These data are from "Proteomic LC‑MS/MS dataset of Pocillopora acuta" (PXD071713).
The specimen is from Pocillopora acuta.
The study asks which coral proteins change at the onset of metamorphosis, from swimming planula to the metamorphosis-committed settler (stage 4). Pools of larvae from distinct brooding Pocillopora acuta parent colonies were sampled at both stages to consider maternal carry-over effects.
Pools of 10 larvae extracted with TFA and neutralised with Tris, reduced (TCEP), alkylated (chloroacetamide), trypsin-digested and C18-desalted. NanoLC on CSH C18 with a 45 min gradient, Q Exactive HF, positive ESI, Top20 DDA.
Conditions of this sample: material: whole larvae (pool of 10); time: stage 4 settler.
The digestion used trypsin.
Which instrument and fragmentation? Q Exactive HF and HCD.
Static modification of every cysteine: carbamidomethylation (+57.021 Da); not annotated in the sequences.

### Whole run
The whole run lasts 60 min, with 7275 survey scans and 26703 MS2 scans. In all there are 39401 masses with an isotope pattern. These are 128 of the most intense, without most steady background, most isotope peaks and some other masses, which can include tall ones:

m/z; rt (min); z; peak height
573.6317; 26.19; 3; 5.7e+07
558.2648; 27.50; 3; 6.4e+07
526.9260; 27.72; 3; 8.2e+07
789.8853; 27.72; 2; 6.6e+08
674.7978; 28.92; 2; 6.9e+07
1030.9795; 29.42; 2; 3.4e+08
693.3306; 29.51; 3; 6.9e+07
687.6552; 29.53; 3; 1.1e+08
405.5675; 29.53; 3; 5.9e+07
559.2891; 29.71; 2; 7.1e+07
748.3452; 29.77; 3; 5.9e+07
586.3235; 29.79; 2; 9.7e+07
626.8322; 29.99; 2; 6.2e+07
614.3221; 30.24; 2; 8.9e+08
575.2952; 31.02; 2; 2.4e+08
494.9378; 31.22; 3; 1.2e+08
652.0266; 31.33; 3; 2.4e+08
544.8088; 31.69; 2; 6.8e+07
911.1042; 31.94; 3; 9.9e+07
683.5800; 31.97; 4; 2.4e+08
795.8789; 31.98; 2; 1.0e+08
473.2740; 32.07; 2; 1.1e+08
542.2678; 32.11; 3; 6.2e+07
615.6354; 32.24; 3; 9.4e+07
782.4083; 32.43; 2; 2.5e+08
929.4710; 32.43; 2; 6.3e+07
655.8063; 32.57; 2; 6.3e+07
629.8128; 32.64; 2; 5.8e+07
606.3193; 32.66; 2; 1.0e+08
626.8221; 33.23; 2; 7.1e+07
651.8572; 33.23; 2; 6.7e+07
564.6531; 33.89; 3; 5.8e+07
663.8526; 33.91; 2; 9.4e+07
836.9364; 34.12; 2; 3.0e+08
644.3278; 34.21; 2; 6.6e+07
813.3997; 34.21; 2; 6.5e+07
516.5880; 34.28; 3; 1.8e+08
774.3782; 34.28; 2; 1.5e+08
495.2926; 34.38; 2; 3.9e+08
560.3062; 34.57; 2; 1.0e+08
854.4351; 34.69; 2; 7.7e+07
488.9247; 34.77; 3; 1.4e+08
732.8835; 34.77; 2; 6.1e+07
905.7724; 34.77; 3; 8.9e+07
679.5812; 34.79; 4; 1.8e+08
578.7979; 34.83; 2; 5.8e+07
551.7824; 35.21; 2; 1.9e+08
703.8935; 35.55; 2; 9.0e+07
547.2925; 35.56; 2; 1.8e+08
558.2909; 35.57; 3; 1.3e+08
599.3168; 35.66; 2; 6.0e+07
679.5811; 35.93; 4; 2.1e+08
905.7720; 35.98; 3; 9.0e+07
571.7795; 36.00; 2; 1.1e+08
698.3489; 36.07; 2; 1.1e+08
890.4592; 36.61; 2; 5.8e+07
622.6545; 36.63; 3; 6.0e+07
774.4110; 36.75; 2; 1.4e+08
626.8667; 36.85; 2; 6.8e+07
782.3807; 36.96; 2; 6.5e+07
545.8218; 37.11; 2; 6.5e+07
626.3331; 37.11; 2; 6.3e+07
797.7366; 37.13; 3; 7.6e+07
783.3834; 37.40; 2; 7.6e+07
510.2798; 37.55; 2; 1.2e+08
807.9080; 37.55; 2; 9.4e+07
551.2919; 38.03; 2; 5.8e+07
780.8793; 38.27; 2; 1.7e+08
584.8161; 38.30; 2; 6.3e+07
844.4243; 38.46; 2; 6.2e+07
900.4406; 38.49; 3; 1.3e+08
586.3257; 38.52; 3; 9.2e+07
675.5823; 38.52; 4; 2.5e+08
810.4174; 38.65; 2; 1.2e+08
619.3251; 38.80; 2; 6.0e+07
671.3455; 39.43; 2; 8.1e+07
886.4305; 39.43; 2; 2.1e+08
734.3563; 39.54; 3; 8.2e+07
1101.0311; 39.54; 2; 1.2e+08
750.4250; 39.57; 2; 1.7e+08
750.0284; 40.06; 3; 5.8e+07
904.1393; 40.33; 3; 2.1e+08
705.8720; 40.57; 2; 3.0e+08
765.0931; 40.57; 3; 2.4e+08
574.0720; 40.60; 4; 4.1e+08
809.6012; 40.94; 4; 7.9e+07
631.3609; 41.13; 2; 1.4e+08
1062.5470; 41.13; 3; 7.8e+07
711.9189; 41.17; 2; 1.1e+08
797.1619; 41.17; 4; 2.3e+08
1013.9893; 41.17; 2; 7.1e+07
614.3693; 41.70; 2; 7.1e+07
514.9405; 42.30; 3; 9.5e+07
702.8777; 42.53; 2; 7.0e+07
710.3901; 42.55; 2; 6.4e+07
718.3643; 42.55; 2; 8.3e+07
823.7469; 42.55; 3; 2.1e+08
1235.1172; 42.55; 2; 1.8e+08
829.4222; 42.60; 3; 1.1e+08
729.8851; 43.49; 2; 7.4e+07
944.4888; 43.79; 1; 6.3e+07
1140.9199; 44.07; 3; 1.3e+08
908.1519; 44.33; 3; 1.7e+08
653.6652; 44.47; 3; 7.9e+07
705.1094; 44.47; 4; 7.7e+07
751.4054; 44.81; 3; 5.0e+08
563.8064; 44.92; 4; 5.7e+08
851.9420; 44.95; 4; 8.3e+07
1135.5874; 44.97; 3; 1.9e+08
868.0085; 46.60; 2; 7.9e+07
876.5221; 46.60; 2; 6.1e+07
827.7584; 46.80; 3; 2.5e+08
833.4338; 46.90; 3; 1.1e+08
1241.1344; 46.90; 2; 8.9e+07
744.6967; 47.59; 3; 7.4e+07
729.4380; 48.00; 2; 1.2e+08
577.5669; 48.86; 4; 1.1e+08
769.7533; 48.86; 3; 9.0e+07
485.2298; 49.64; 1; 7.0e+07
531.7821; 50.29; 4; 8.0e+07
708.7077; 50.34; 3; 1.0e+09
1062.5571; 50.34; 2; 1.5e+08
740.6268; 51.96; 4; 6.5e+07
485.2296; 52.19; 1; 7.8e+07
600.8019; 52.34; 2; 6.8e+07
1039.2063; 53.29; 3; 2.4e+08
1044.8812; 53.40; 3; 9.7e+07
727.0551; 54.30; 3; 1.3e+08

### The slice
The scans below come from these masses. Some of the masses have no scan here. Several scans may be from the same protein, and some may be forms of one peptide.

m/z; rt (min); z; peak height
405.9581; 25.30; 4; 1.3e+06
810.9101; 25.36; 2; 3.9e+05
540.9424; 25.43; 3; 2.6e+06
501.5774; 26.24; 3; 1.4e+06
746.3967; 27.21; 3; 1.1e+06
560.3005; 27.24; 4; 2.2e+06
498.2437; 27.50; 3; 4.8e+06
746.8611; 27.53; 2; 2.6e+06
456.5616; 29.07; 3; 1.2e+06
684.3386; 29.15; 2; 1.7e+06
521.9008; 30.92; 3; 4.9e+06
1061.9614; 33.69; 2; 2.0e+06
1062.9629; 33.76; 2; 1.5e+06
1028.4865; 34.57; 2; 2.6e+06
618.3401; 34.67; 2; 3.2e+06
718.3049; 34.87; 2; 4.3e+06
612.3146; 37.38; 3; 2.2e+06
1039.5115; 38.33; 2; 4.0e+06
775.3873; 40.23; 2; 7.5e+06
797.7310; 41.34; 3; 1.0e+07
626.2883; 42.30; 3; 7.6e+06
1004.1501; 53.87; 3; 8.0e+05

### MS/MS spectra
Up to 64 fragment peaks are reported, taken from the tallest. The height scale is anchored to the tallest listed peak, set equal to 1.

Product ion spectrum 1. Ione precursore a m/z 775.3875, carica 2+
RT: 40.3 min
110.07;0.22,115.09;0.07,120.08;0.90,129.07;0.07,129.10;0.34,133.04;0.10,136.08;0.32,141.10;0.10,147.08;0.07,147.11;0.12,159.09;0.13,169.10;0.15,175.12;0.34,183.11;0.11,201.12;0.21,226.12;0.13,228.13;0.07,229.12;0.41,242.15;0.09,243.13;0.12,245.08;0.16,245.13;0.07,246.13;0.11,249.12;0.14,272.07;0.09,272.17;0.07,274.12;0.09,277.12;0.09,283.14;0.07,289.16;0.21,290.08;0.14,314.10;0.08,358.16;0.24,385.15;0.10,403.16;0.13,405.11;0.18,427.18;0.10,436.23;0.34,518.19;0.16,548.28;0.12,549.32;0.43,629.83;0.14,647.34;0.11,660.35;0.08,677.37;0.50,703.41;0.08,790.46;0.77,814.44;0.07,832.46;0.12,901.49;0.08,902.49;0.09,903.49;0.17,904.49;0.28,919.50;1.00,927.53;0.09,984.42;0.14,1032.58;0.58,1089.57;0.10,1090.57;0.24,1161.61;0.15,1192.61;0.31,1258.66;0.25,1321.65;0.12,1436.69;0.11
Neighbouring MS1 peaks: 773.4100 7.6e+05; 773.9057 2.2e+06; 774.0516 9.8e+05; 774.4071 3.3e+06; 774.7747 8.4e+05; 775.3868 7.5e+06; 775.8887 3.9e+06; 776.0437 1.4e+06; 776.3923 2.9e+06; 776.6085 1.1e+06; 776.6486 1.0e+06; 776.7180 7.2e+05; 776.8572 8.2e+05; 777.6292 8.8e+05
Peak annotations: 175.12: y1 +R, 289.16: y2 +N, 436.23: y3 +F, 549.32: y4 +L, 677.37: y5 +Q, 790.46: y6 +L, 919.50: y7 +E, 1032.58: y8 +L, 1192.61: y9 +C, 1321.65: y10 +E, 1436.69: y11 +D, 229.12: b2 +LD, 358.16: b3 +E, 518.19: b4 +C, 901.49: y7-H2O, 201.12: a2, 242.15: LQ internal, 243.13: LE internal, 245.08: DE internal, 246.13: CL-CO internal, 272.07: EC-H2O internal, 274.12: CL internal, 290.08: EC internal, 385.15: ECL-H2O internal, 403.16: ECL internal, 405.11: DEC internal, 120.08: immonium F, 133.04: immonium C(cam), 902.49: y7-H2O+i
Possible peptides: {"LDECLELQLFNR": 0.99}
Protein: Spectrin alpha chain (PMEA_00020439, A0AAU9XBG0, Pocillopora meandrina)

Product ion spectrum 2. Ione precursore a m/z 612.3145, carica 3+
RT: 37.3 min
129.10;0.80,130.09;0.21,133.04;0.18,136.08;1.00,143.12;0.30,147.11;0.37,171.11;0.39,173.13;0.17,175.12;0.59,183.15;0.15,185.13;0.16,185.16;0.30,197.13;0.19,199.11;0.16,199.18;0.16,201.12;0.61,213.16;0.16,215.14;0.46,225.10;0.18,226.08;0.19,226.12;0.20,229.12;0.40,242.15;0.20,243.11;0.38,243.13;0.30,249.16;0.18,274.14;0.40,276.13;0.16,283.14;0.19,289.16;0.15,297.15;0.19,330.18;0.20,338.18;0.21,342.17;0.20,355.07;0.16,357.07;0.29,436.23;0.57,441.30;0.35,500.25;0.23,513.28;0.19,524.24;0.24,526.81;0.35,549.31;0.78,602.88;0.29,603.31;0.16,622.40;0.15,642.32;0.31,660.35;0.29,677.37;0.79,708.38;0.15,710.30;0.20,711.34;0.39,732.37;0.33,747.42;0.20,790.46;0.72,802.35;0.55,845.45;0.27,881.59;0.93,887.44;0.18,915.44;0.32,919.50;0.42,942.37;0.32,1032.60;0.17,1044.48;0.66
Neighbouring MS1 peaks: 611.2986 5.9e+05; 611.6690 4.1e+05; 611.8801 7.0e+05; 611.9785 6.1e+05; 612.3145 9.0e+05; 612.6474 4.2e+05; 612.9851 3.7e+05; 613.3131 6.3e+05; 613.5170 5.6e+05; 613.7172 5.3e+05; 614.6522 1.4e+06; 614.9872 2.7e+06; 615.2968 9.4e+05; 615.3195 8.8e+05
Peak annotations: 175.12: y1 +R, 289.16: y2 +N, 436.23: y3 +F, 549.31: y4 +L, 677.37: y5 +Q, 790.46: y6 +L, 919.50: y7 +E, 513.28: b4, 642.32: b5 +E, 802.35: b6 +C, 915.44: b7 +L, 1044.48: b8 +E, 660.35: y5-NH3, 887.44: a7, 133.04: immonium C(cam)
Possible peptides: {"QRLDECLELQLFNR via the M+1 peak": 0.99}
Protein: Spectrin alpha chain (PMEA_00020439, A0AAU9XBG0, Pocillopora meandrina)

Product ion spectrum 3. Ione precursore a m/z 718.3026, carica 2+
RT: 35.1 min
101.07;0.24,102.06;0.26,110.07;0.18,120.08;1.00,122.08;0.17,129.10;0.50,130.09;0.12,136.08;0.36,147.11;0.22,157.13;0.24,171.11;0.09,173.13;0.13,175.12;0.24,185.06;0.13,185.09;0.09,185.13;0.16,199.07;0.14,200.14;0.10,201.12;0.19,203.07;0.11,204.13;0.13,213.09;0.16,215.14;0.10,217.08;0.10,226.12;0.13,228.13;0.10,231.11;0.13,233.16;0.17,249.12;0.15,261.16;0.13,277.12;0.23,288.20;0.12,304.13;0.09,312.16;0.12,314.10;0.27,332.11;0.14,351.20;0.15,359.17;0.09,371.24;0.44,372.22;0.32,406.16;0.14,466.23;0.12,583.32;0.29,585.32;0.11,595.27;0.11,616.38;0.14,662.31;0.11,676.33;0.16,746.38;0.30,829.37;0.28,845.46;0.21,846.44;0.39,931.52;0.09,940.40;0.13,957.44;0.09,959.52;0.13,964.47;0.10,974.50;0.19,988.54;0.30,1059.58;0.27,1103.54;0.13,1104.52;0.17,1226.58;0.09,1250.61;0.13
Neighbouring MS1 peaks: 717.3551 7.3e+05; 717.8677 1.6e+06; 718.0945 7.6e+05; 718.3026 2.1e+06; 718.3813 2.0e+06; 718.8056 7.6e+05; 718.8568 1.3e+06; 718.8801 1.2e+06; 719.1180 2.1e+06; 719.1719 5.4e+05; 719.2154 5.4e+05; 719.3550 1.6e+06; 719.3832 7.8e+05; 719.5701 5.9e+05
Peak annotations: 147.11: y1 +K, 204.13: y2 +G, 351.20: y3 +F, 466.23: y4 +D, 595.27: y5 +E, 829.37: y7 +SF, 957.44: y8 +Q, 203.07: b2 +DS, 332.11: b3 +E, 129.10: y1-H2O, 130.09: y1-NH3, 940.40: y8-NH3, 185.06: b2-H2O, 314.10: b3-H2O, 101.07: immonium Q, 102.06: immonium E, 120.08: immonium F
Possible peptides: {"DSEFQSFEDFGK": 0.99}
Protein: Spectrin alpha chain (PMEA_00020439, A0AAU9XBG0, Pocillopora meandrina)

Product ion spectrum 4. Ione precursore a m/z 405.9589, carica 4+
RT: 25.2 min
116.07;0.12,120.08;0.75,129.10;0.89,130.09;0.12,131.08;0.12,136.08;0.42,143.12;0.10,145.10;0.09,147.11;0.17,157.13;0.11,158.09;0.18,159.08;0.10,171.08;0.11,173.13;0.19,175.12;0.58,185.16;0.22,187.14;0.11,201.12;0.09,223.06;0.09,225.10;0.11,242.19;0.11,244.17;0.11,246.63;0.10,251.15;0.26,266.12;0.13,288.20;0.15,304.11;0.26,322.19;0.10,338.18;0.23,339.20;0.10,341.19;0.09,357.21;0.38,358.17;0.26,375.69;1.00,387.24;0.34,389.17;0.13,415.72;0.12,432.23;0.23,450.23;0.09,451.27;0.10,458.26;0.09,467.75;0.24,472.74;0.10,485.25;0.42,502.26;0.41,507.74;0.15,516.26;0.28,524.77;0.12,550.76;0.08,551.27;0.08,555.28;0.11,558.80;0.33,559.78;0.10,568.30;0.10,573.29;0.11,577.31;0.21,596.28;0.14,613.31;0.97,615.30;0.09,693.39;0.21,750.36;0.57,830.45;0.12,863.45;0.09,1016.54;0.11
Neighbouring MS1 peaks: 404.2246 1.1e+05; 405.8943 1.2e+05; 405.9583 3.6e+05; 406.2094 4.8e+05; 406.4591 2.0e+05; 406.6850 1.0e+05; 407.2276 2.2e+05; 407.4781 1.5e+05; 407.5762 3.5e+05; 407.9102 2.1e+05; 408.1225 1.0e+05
Peak annotations: 175.12: y1 +R, 338.18: y2 +Y, 485.25: y3 +F, 613.31: y4 +Q, 750.36: y5 +H, 375.69: y5^2, 863.45: y6 +L, 432.23: y6^2, 467.75: y7^2 +A, 524.77: y8^2 +N, 242.19: b2 +KL, 357.21: b3 +D, 573.29: b5 +ES, 158.09: y1-NH3, 596.28: y4-NH3, 516.26: y8-NH3^2, 339.20: b3-H2O, 555.28: b5-H2O, 559.78: b10-H2O^2, 251.15: LH internal, 266.12: HQ internal, 322.19: ALH internal, 120.08: immonium F, 136.08: immonium Y
Possible peptides: {"KLDESNALHQFYR": 0.99}
Protein: Spectrin alpha chain (PMEA_00020439, A0AAU9XBG0, Pocillopora meandrina)

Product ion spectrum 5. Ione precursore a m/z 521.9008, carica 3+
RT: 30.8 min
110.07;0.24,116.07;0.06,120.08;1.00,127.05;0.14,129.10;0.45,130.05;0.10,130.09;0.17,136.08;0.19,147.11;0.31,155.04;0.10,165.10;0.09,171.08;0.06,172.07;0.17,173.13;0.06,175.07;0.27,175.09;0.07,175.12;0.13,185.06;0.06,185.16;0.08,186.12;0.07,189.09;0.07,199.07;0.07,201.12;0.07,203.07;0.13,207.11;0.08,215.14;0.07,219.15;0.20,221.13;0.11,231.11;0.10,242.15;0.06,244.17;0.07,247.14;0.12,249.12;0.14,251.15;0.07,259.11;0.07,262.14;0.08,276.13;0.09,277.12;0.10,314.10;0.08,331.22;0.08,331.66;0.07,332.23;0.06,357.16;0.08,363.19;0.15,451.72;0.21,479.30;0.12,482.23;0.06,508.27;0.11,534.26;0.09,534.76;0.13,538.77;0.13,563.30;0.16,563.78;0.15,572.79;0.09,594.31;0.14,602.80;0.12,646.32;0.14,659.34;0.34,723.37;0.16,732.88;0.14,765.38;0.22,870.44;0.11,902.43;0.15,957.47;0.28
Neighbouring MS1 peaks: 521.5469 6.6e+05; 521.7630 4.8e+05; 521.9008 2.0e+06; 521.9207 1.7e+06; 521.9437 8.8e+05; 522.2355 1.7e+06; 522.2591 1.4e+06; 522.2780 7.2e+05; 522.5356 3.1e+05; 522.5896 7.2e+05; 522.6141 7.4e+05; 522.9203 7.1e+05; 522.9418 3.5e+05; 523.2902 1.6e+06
Compared with scan 3, this peptide measures about 128.09 Da heavier. Recurring here: that scan's b2 and y1. Shifted by that mass: scan 3's y2 to 332.23 (y3 here), y3 to 479.30 (y4 here), y5 to 723.37 (y6 here), y7 to 957.47 (y8 here).
Peak annotations: 147.11: y1 +K, 332.23: y3 +GK, 479.30: y4 +F, 723.37: y6 +ED, 870.44: y7 +F, 957.47: y8 +S, 203.07: b2 +DS, 129.10: y1-H2O, 130.09: y1-NH3, 534.26: y9-H2O^2, 534.76: y9-NH3^2, 185.06: b2-H2O, 314.10: b3-H2O, 175.07: a2, 120.08: immonium F
Possible peptides: {"DSEFQSFEDFGKK": 0.90}
Protein: Spectrin alpha chain (PMEA_00020439, A0AAU9XBG0, Pocillopora meandrina)

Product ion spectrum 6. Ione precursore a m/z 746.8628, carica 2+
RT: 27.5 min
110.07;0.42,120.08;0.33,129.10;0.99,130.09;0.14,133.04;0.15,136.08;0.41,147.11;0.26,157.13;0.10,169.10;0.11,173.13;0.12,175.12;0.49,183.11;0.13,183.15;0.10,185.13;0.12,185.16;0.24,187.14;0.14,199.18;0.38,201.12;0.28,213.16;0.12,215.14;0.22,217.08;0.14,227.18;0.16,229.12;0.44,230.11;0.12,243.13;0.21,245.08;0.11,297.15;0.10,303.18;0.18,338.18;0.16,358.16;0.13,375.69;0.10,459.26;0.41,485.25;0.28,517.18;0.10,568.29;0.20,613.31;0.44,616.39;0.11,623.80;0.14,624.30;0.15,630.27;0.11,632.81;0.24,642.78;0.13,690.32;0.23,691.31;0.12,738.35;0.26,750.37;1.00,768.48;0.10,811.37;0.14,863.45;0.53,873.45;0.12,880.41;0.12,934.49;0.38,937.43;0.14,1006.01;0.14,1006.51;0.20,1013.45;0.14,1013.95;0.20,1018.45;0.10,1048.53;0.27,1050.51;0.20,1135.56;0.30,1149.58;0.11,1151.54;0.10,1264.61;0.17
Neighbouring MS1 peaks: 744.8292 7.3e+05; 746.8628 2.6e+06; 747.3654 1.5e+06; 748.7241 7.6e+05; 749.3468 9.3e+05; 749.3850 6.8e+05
Against scan 4, this peptide measures about 128.10 Da lighter. Recurring here: that scan's y1, y2, y3, y4, y5 and y6. Shifted by that mass: that scan's b3 to 229.12 (b2 here).
Peak annotations: 175.12: y1 +R, 338.18: y2 +Y, 485.25: y3 +F, 613.31: y4 +Q, 750.37: y5 +H, 863.45: y6 +L, 934.49: y7 +A, 1048.53: y8 +N, 1135.56: y9 +S, 568.29: y9^2, 1264.61: y10 +E, 632.81: y10^2, 690.32: y11^2 +D, 229.12: b2 +LD, 358.16: b3 +E, 630.27: b6 +SNA, 880.41: b8 +LH, 623.80: y10-H2O^2, 624.30: y10-NH3^2, 201.12: a2, 738.35: prec-NH3^2, 157.13: AL-CO internal, 185.13: AL internal, 217.08: ES internal, 245.08: DE internal, 110.07: immonium H, 120.08: immonium F, 136.08: immonium Y
Possible peptides: {"LDESNALHQFYR": 0.99}
Protein: Spectrin alpha chain (PMEA_00020439, A0AAU9XBG0, Pocillopora meandrina)

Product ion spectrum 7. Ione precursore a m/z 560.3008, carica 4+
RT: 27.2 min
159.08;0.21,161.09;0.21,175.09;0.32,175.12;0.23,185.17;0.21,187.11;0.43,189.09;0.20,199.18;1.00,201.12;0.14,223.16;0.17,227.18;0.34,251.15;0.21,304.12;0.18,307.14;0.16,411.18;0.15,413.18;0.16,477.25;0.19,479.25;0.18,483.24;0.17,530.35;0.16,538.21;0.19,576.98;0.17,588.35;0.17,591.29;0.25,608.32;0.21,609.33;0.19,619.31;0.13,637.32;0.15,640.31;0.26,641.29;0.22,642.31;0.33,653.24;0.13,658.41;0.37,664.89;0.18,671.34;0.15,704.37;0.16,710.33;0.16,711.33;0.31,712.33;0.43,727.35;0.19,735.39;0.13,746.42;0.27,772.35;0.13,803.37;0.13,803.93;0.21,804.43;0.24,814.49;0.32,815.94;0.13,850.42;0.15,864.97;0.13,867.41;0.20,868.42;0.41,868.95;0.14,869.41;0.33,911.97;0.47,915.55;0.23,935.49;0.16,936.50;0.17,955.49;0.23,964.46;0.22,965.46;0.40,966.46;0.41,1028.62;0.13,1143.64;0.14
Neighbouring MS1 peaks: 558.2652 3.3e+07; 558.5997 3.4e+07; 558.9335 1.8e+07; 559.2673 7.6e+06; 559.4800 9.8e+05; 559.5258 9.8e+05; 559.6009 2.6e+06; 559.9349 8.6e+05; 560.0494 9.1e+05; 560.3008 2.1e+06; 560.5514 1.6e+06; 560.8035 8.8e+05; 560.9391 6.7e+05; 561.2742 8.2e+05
Peak annotations: 530.35: y4, 658.41: y5 +Q, 814.49: y7 +GV, 915.55: y8 +T, 1028.62: y9 +L, 1143.64: y10 +D, 664.89: y12^2 +GK, 746.42: y13^2 +Y, 803.93: y14^2 +D, 911.97: y16^2 +SE, 608.32: y16^3, 955.49: y17^2 +S, 637.32: y17^3, 227.18: b2 +LL, 199.18: a2, 304.12: SSE internal
Possible peptides: {"LLTSSEDYGKDLTGVQNLRK via the M+1 peak": 0.99}
Protein: Spectrin alpha chain (PMEA_00020439, A0AAU9XBG0, Pocillopora meandrina)

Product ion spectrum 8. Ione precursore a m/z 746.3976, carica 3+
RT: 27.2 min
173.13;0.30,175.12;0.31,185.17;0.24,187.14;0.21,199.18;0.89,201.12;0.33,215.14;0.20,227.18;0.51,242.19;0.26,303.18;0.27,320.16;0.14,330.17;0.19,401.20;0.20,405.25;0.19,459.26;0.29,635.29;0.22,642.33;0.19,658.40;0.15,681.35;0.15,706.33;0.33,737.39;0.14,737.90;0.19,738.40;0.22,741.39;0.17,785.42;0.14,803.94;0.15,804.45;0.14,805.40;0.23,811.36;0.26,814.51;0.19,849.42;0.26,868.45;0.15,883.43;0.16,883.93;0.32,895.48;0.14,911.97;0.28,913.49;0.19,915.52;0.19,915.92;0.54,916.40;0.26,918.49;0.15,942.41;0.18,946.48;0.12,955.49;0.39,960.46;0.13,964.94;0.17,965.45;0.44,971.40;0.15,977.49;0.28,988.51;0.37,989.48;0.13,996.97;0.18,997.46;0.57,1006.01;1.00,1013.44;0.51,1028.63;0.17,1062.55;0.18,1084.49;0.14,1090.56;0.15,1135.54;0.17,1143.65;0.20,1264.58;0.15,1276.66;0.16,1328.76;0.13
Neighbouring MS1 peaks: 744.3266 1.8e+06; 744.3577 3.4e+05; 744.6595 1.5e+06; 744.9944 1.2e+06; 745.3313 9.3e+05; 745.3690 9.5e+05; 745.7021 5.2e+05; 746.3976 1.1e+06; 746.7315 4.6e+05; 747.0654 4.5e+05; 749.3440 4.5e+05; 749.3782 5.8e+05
Peak annotations: 658.40: y5, 814.51: y7 +GV, 915.52: y8 +T, 1028.63: y9 +L, 1143.65: y10 +D, 1328.76: y12 +GK, 803.94: y14^2 +DY, 868.45: y15^2 +E, 911.97: y16^2 +S, 955.49: y17^2 +S, 1006.01: y18^2 +T, 1062.55: y19^2 +L, 227.18: b2 +LL, 737.90: y13-NH3^2, 946.48: y17-H2O^2, 199.18: a2, 330.17: DLT internal
Possible peptides: {"LLTSSEDYGKDLTGVQNLRK": 0.99}
Protein: Spectrin alpha chain (PMEA_00020439, A0AAU9XBG0, Pocillopora meandrina)

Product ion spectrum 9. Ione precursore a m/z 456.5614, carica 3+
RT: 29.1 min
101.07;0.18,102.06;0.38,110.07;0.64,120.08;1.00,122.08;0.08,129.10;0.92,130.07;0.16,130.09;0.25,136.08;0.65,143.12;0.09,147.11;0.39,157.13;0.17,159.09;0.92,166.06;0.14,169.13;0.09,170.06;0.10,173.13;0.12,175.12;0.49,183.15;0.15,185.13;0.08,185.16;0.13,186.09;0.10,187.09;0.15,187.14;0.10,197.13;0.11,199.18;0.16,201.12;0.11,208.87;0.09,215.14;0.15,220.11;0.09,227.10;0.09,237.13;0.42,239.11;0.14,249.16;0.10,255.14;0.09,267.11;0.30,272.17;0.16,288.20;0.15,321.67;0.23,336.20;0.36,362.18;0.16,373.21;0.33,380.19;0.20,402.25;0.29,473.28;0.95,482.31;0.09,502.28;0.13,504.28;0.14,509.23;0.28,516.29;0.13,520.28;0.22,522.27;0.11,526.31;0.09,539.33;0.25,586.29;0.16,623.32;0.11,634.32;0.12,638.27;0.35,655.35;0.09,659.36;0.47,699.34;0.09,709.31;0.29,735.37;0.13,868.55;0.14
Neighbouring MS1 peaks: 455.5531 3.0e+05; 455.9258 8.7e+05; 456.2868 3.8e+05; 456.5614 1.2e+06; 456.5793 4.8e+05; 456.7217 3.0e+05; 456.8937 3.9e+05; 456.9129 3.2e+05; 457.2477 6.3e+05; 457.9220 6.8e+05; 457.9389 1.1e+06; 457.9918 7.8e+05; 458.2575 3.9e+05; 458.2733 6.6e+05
Peak annotations: 175.12: y1 +R, 288.20: y2 +L, 402.25: y3 +N, 473.28: y4 +A, 659.36: y5 +W, 267.11: b2 +HE, 380.19: b3 +L, 509.23: b4 +E, 638.27: b5 +E, 709.31: b6 +A, 321.67: y5-NH3^2, 362.18: b3-H2O, 239.11: a2, 102.06: immonium E, 110.07: immonium H, 159.09: immonium W
Possible peptides: {"HELEEAWANLR": 0.99}
Protein: Spectrin alpha chain (PMEA_00020439, A0AAU9XBG0, Pocillopora meandrina)

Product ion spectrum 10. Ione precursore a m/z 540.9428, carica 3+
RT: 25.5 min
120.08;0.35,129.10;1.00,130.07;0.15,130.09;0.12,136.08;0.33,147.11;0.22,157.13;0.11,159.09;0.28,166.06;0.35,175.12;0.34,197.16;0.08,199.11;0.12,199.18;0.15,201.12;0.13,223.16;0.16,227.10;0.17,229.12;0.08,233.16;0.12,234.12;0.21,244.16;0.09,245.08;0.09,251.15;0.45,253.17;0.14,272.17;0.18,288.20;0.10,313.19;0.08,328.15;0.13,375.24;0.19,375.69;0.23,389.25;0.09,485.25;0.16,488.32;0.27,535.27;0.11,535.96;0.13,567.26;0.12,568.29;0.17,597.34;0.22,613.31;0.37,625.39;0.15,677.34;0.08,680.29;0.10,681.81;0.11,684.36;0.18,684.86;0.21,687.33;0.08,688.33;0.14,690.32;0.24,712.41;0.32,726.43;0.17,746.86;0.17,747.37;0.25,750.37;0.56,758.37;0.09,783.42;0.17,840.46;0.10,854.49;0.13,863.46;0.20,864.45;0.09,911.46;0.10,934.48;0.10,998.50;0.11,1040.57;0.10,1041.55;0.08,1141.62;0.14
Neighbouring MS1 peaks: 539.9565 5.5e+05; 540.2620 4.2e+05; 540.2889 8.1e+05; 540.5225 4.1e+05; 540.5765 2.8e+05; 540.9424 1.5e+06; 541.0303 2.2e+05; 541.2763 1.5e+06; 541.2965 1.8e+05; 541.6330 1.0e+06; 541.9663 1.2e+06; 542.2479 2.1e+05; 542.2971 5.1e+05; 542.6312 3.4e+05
Same neutral mass as scan 4, in a different charge state and at about the same time. Recurring here: that scan's y1, y3, y4, y5, y5^2 and y6.
Peak annotations: 175.12: y1 +R, 485.25: y3 +FY, 613.31: y4 +Q, 750.37: y5 +H, 375.69: y5^2, 863.46: y6 +L, 934.48: y7 +A, 568.29: y9^2 +SN, 690.32: y11^2 +DE, 746.86: y12^2 +L, 687.33: b6, 758.37: b7 +A, 681.81: y11-NH3^2, 535.27: prec-NH3^3, 120.08: immonium F, 136.08: immonium Y, 747.37: y12^2+i
Possible peptides: {"KLDESNALHQFYR": 0.99}
Protein: Spectrin alpha chain (PMEA_00020439, A0AAU9XBG0, Pocillopora meandrina)
Further peaks fit a co-eluting peptide: IRPETWQSHISLR [z=3] - 288.20: y2, 375.24: y3, 488.32: y4, 597.34: b5, 712.41: y6, 783.42: b6, 998.50: b8

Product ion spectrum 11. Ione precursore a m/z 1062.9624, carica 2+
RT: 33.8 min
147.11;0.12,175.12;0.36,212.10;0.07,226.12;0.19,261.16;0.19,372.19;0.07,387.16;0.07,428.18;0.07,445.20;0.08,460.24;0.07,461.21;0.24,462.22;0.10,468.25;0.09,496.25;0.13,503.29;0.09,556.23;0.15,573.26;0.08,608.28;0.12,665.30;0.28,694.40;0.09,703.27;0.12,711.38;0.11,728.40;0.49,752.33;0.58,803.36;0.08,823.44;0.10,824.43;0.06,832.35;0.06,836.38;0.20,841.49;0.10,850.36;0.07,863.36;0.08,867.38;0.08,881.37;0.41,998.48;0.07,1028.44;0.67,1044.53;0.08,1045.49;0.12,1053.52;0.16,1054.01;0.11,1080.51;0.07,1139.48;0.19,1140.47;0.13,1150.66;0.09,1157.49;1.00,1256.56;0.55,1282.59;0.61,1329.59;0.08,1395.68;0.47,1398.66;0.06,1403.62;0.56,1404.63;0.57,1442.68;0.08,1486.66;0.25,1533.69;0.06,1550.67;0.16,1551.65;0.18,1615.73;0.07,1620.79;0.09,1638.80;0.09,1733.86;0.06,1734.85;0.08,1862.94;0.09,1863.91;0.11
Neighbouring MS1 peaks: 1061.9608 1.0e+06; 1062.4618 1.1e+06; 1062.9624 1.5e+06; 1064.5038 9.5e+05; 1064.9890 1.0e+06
Peak annotations: 175.12: y1 +R, 461.21: y4 +GND, 608.28: y5 +F, 665.30: y6 +G, 752.33: y7 +S, 881.37: y8 +E, 1028.44: y9 +F, 1157.49: y10 +E, 1256.56: y11 +V, 1403.62: y12 +F, 1550.67: y13 +M(+15.99), 445.20: b5, 573.26: b6 +Q, 387.16: y3-NH3, 863.36: y8-H2O, 1139.48: y10-H2O, 1140.47: y10-NH3, 1486.66: y13-CH4SO, 428.18: b5-NH3, 556.23: b6-NH3, 703.27: b7-NH3, 803.36: b8-CH4SO, 1404.63: y12+i
Possible peptides: {"VSSGNQM(+15.99)FVEFESGFGNDR via the M+2 peak": 0.99}
Protein: CUB domain-containing protein (PMEA_00011889, A0AAU9WTD2, Pocillopora meandrina)

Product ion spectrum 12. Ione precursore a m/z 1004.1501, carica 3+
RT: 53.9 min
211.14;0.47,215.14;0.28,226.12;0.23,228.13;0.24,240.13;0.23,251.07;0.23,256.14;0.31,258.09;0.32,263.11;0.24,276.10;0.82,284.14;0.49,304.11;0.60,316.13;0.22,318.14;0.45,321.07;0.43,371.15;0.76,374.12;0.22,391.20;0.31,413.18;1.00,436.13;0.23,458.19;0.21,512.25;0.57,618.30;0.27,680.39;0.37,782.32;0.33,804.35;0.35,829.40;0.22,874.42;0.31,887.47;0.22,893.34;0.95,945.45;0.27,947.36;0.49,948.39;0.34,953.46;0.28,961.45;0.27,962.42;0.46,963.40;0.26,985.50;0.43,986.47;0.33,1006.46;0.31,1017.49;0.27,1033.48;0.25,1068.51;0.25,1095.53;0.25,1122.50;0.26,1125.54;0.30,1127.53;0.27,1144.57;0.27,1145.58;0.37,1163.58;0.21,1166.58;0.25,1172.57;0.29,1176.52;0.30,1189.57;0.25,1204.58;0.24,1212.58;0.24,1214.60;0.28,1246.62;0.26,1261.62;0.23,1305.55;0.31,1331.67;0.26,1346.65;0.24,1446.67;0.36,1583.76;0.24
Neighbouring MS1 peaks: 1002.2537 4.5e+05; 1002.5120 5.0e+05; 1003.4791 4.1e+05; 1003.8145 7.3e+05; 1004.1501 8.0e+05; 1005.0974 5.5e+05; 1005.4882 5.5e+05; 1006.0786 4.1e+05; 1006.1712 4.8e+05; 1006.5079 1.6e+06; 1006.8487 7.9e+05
Peak annotations: 874.42: y14^2, 1068.51: y17^2 +QLF, 1189.57: y19^2 +EL, 1261.62: b10, 1017.49: y8-NH3, 1144.57: y9-H2O, 1145.58: y9-H2O+i
Possible peptides: {"LDECLELQLFNRDAEQLEQWMATR via the M+2 peak": 0.30}
Protein: Spectrin alpha chain (PMEA_00020439, A0AAU9XBG0, Pocillopora meandrina), if the peptide is right

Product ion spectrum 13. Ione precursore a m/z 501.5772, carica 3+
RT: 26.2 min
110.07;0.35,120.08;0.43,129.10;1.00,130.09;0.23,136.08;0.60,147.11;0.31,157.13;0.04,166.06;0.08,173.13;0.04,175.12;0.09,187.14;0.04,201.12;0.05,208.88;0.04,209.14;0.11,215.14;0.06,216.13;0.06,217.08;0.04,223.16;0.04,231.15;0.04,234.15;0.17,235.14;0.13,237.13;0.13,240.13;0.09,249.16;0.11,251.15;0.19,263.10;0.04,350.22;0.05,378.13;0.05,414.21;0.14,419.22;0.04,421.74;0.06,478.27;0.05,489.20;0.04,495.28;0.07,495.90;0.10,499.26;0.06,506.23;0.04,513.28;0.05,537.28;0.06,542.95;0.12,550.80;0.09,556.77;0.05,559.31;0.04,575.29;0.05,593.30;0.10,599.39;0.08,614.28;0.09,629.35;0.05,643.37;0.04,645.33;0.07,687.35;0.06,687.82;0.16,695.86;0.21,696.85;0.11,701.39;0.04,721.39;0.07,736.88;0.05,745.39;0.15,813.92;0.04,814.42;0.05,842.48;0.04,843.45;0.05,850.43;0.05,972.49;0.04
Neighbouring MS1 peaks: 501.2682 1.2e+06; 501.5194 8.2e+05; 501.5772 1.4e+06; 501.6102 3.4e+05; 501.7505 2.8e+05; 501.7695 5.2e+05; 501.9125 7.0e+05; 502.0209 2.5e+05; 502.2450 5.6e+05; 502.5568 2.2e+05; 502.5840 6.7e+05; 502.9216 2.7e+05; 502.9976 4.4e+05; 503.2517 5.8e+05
Peak annotations: 147.11: y1 +K, 234.15: y2 +S, 478.27: y4 +MI, 593.30: y5 +D, 721.39: y6 +K, 850.43: y7 +E, 499.26: y8^2 +F, 556.77: y9^2 +D, 614.28: y10^2 +D, 687.82: y11^2 +F, 506.23: b4, 129.10: y1-H2O, 130.09: y1-NH3, 216.13: y2-H2O, 575.29: y5-H2O, 489.20: b4-NH3, 495.90: prec-NH3^3, 378.13: FDD internal, 120.08: immonium F
Possible peptides: {"KFDDFEKDMISK": 0.99}
Protein: Spectrin alpha chain (PMEA_00020439, A0AAU9XBG0, Pocillopora meandrina)

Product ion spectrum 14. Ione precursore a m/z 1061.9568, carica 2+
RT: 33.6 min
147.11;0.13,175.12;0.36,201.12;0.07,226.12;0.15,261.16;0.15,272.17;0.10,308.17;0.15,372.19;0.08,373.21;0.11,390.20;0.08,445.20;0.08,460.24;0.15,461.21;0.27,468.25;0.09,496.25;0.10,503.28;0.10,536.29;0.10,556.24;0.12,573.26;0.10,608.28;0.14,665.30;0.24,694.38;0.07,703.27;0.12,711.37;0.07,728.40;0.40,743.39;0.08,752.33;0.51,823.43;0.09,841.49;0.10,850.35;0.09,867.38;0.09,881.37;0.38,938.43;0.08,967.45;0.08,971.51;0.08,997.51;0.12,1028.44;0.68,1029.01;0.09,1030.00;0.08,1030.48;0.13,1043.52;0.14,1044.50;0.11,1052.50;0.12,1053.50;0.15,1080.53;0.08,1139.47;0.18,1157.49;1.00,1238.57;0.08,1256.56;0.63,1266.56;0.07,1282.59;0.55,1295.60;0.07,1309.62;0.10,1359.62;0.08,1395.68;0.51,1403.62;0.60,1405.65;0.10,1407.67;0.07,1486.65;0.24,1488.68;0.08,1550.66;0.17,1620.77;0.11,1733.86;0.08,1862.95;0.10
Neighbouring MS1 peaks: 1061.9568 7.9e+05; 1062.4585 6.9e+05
Peak annotations: 175.12: y1 +R, 461.21: y4 +GND, 608.28: y5 +F, 665.30: y6 +G, 752.33: y7 +S, 881.37: y8 +E, 1028.44: y9 +F, 1157.49: y10 +E, 1256.56: y11 +V, 1403.62: y12 +F, 1550.66: y13 +M(+15.99), 445.20: b5, 573.26: b6 +Q, 867.38: b8 +M(+15.99)F, 1139.47: y10-H2O, 1486.65: y13-CH4SO, 556.24: b6-NH3, 703.27: b7-NH3
Possible peptides: {"VSSGNQM(+15.99)FVEFESGFGNDR": 0.99}
Protein: CUB domain-containing protein (PMEA_00011889, A0AAU9WTD2, Pocillopora meandrina)

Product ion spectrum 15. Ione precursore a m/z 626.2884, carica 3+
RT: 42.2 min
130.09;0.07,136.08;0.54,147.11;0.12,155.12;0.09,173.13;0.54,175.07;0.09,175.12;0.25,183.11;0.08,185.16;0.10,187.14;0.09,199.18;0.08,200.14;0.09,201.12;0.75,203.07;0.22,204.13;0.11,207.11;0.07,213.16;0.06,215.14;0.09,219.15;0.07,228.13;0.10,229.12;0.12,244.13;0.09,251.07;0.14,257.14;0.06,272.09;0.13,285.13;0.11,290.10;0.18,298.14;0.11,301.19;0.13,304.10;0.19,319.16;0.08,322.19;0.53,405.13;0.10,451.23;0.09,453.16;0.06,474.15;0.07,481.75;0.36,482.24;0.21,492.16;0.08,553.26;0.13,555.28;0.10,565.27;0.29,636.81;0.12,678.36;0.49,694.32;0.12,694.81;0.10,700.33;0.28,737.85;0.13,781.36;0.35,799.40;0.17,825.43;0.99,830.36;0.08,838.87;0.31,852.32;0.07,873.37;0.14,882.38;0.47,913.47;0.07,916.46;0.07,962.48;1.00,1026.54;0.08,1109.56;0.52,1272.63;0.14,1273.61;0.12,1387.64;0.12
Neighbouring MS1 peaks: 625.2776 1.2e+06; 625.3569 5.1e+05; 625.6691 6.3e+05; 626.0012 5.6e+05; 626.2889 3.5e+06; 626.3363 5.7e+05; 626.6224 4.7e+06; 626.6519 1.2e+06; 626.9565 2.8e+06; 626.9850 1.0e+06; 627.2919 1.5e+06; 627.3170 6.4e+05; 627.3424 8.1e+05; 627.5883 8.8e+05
Peak annotations: 175.12: y1 +R, 322.19: y2 +F, 451.23: y3 +E, 565.27: y4 +N, 678.36: y5 +L, 825.43: y6 +F, 962.48: y7 +H, 481.75: y7^2, 1109.56: y8 +F, 555.28: y8^2, 1272.63: y9 +Y, 636.81: y9^2, 1387.64: y10 +D, 694.32: y10^2, 737.85: y11^2 +S, 781.36: y12^2 +S, 838.87: y13^2 +D, 882.38: y14^2 +S, 201.12: b2 +LS, 830.36: y13-NH3^2, 873.37: y14-H2O^2, 183.11: b2-H2O, 298.14: b3-H2O, 173.13: a2, 175.07: SS internal, 200.14: LN-CO internal, 203.07: SD internal, 228.13: LN internal, 257.14: FH-CO internal, 272.09: SDS-H2O internal, 285.13: FH internal, 290.10: SDS internal, 405.13: DSSD internal, 136.08: immonium Y
Possible peptides: {"LSDSSDYFHFLNEFR": 0.99}
Protein: Spectrin alpha chain (PMEA_00020439, A0AAU9XBG0, Pocillopora meandrina)

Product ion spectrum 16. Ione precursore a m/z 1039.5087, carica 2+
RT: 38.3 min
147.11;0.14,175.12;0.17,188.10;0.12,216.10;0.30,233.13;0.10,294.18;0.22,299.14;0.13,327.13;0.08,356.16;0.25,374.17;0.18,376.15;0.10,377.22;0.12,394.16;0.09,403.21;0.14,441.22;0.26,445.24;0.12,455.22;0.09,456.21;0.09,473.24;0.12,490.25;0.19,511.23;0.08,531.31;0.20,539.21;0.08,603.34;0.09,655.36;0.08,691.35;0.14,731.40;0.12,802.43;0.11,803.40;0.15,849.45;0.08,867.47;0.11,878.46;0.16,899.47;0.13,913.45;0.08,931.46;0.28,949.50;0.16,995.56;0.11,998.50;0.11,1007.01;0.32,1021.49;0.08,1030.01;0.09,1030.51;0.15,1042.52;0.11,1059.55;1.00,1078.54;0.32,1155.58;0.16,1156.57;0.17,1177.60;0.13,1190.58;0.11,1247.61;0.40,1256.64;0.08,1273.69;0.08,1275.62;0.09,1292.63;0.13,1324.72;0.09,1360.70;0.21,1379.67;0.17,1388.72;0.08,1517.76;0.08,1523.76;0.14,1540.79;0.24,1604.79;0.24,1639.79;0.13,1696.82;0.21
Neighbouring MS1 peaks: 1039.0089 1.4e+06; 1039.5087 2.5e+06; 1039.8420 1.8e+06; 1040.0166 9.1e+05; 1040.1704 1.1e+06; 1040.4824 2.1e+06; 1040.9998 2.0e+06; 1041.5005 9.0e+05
Peak annotations: 147.11: y1 +K, 294.18: y2 +F, 441.22: y3 +M(+15.99), 655.36: y5 +TI, 802.43: y6 +F, 931.46: y7 +E, 1059.55: y8 +K, 1273.69: y10 +TL, 1388.72: y11 +D, 1517.76: y12 +E, 1604.79: y13 +S, 216.10: b2 +NT, 374.17: b4 +TG, 473.24: b5 +V, 1275.62: b12, 377.22: y3-CH4SO, 913.45: y7-H2O, 1042.52: y8-NH3, 1256.64: y10-NH3, 1324.72: y11-CH4SO, 1540.79: y13-CH4SO, 299.14: b3-H2O, 356.16: b4-H2O, 455.22: b5-H2O, 456.21: b5-NH3, 188.10: a2, 445.24: a5, 1247.61: a12, 1007.01: prec-CH4SO^2, 1030.01: prec-H2O^2, 1030.51: prec-NH3^2
Possible peptides: {"NTTGVSEDTLKEFTIM(+15.99)FK via the M+1 peak": 0.99}
Protein: Spectrin alpha chain (PMEA_00020439, A0AAU9XBG0, Pocillopora meandrina)

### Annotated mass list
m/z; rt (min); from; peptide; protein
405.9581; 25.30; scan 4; KLDESNALHQFYR; Spectrin alpha chain (A0AAU9XBG0)
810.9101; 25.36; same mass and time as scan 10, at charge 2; KLDESNALHQFYR; Spectrin alpha chain (A0AAU9XBG0)
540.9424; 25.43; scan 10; KLDESNALHQFYR; Spectrin alpha chain (A0AAU9XBG0)
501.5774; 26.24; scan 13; KFDDFEKDMISK; Spectrin alpha chain (A0AAU9XBG0)
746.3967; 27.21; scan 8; LLTSSEDYGKDLTGVQNLRK; Spectrin alpha chain (A0AAU9XBG0)
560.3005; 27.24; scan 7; LLTSSEDYGKDLTGVQNLRK via the M+1 peak; Spectrin alpha chain (A0AAU9XBG0)
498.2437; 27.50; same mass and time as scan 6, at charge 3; LDESNALHQFYR; Spectrin alpha chain (A0AAU9XBG0)
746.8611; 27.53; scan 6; LDESNALHQFYR; Spectrin alpha chain (A0AAU9XBG0)
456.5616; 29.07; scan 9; HELEEAWANLR; Spectrin alpha chain (A0AAU9XBG0)
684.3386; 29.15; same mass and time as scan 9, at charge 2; HELEEAWANLR; Spectrin alpha chain (A0AAU9XBG0)
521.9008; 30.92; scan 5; DSEFQSFEDFGKK; Spectrin alpha chain (A0AAU9XBG0)
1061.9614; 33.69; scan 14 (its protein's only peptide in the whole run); VSSGNQM(+15.99)FVEFESGFGNDR; CUB domain-containing protein (A0AAU9WTD2) (rests on one peptide)
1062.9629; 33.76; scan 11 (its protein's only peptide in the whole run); VSSGNQM(+15.99)FVEFESGFGNDR via the M+2 peak; CUB domain-containing protein (A0AAU9WTD2) (rests on one peptide)
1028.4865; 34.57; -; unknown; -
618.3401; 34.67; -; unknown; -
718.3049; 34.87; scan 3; DSEFQSFEDFGK; Spectrin alpha chain (A0AAU9XBG0)
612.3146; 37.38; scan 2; QRLDECLELQLFNR via the M+1 peak; Spectrin alpha chain (A0AAU9XBG0)
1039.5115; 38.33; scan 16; NTTGVSEDTLKEFTIM(+15.99)FK via the M+1 peak; Spectrin alpha chain (A0AAU9XBG0)
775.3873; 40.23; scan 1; LDECLELQLFNR; Spectrin alpha chain (A0AAU9XBG0)
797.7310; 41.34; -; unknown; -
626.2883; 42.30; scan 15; LSDSSDYFHFLNEFR; Spectrin alpha chain (A0AAU9XBG0)
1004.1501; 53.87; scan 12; LDECLELQLFNRDAEQLEQWMATR via the M+2 peak (only a guess); Spectrin alpha chain (A0AAU9XBG0), if the peptide is right

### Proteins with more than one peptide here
- Scans 1, 2, 3, 4, 5, 6, 7, 8, 9, 10, 13, 15 and 16: 11 peptides of Spectrin alpha chain (PMEA_00020439, A0AAU9XBG0, Pocillopora meandrina). These scans cover residues 1115-1126, 1262-1272, 1282-1296, 1339-1351, 1386-1399, 1706-1718, 1732-1751 and 2257-2274 of its 2415 residues. Scan 12 may belong here too.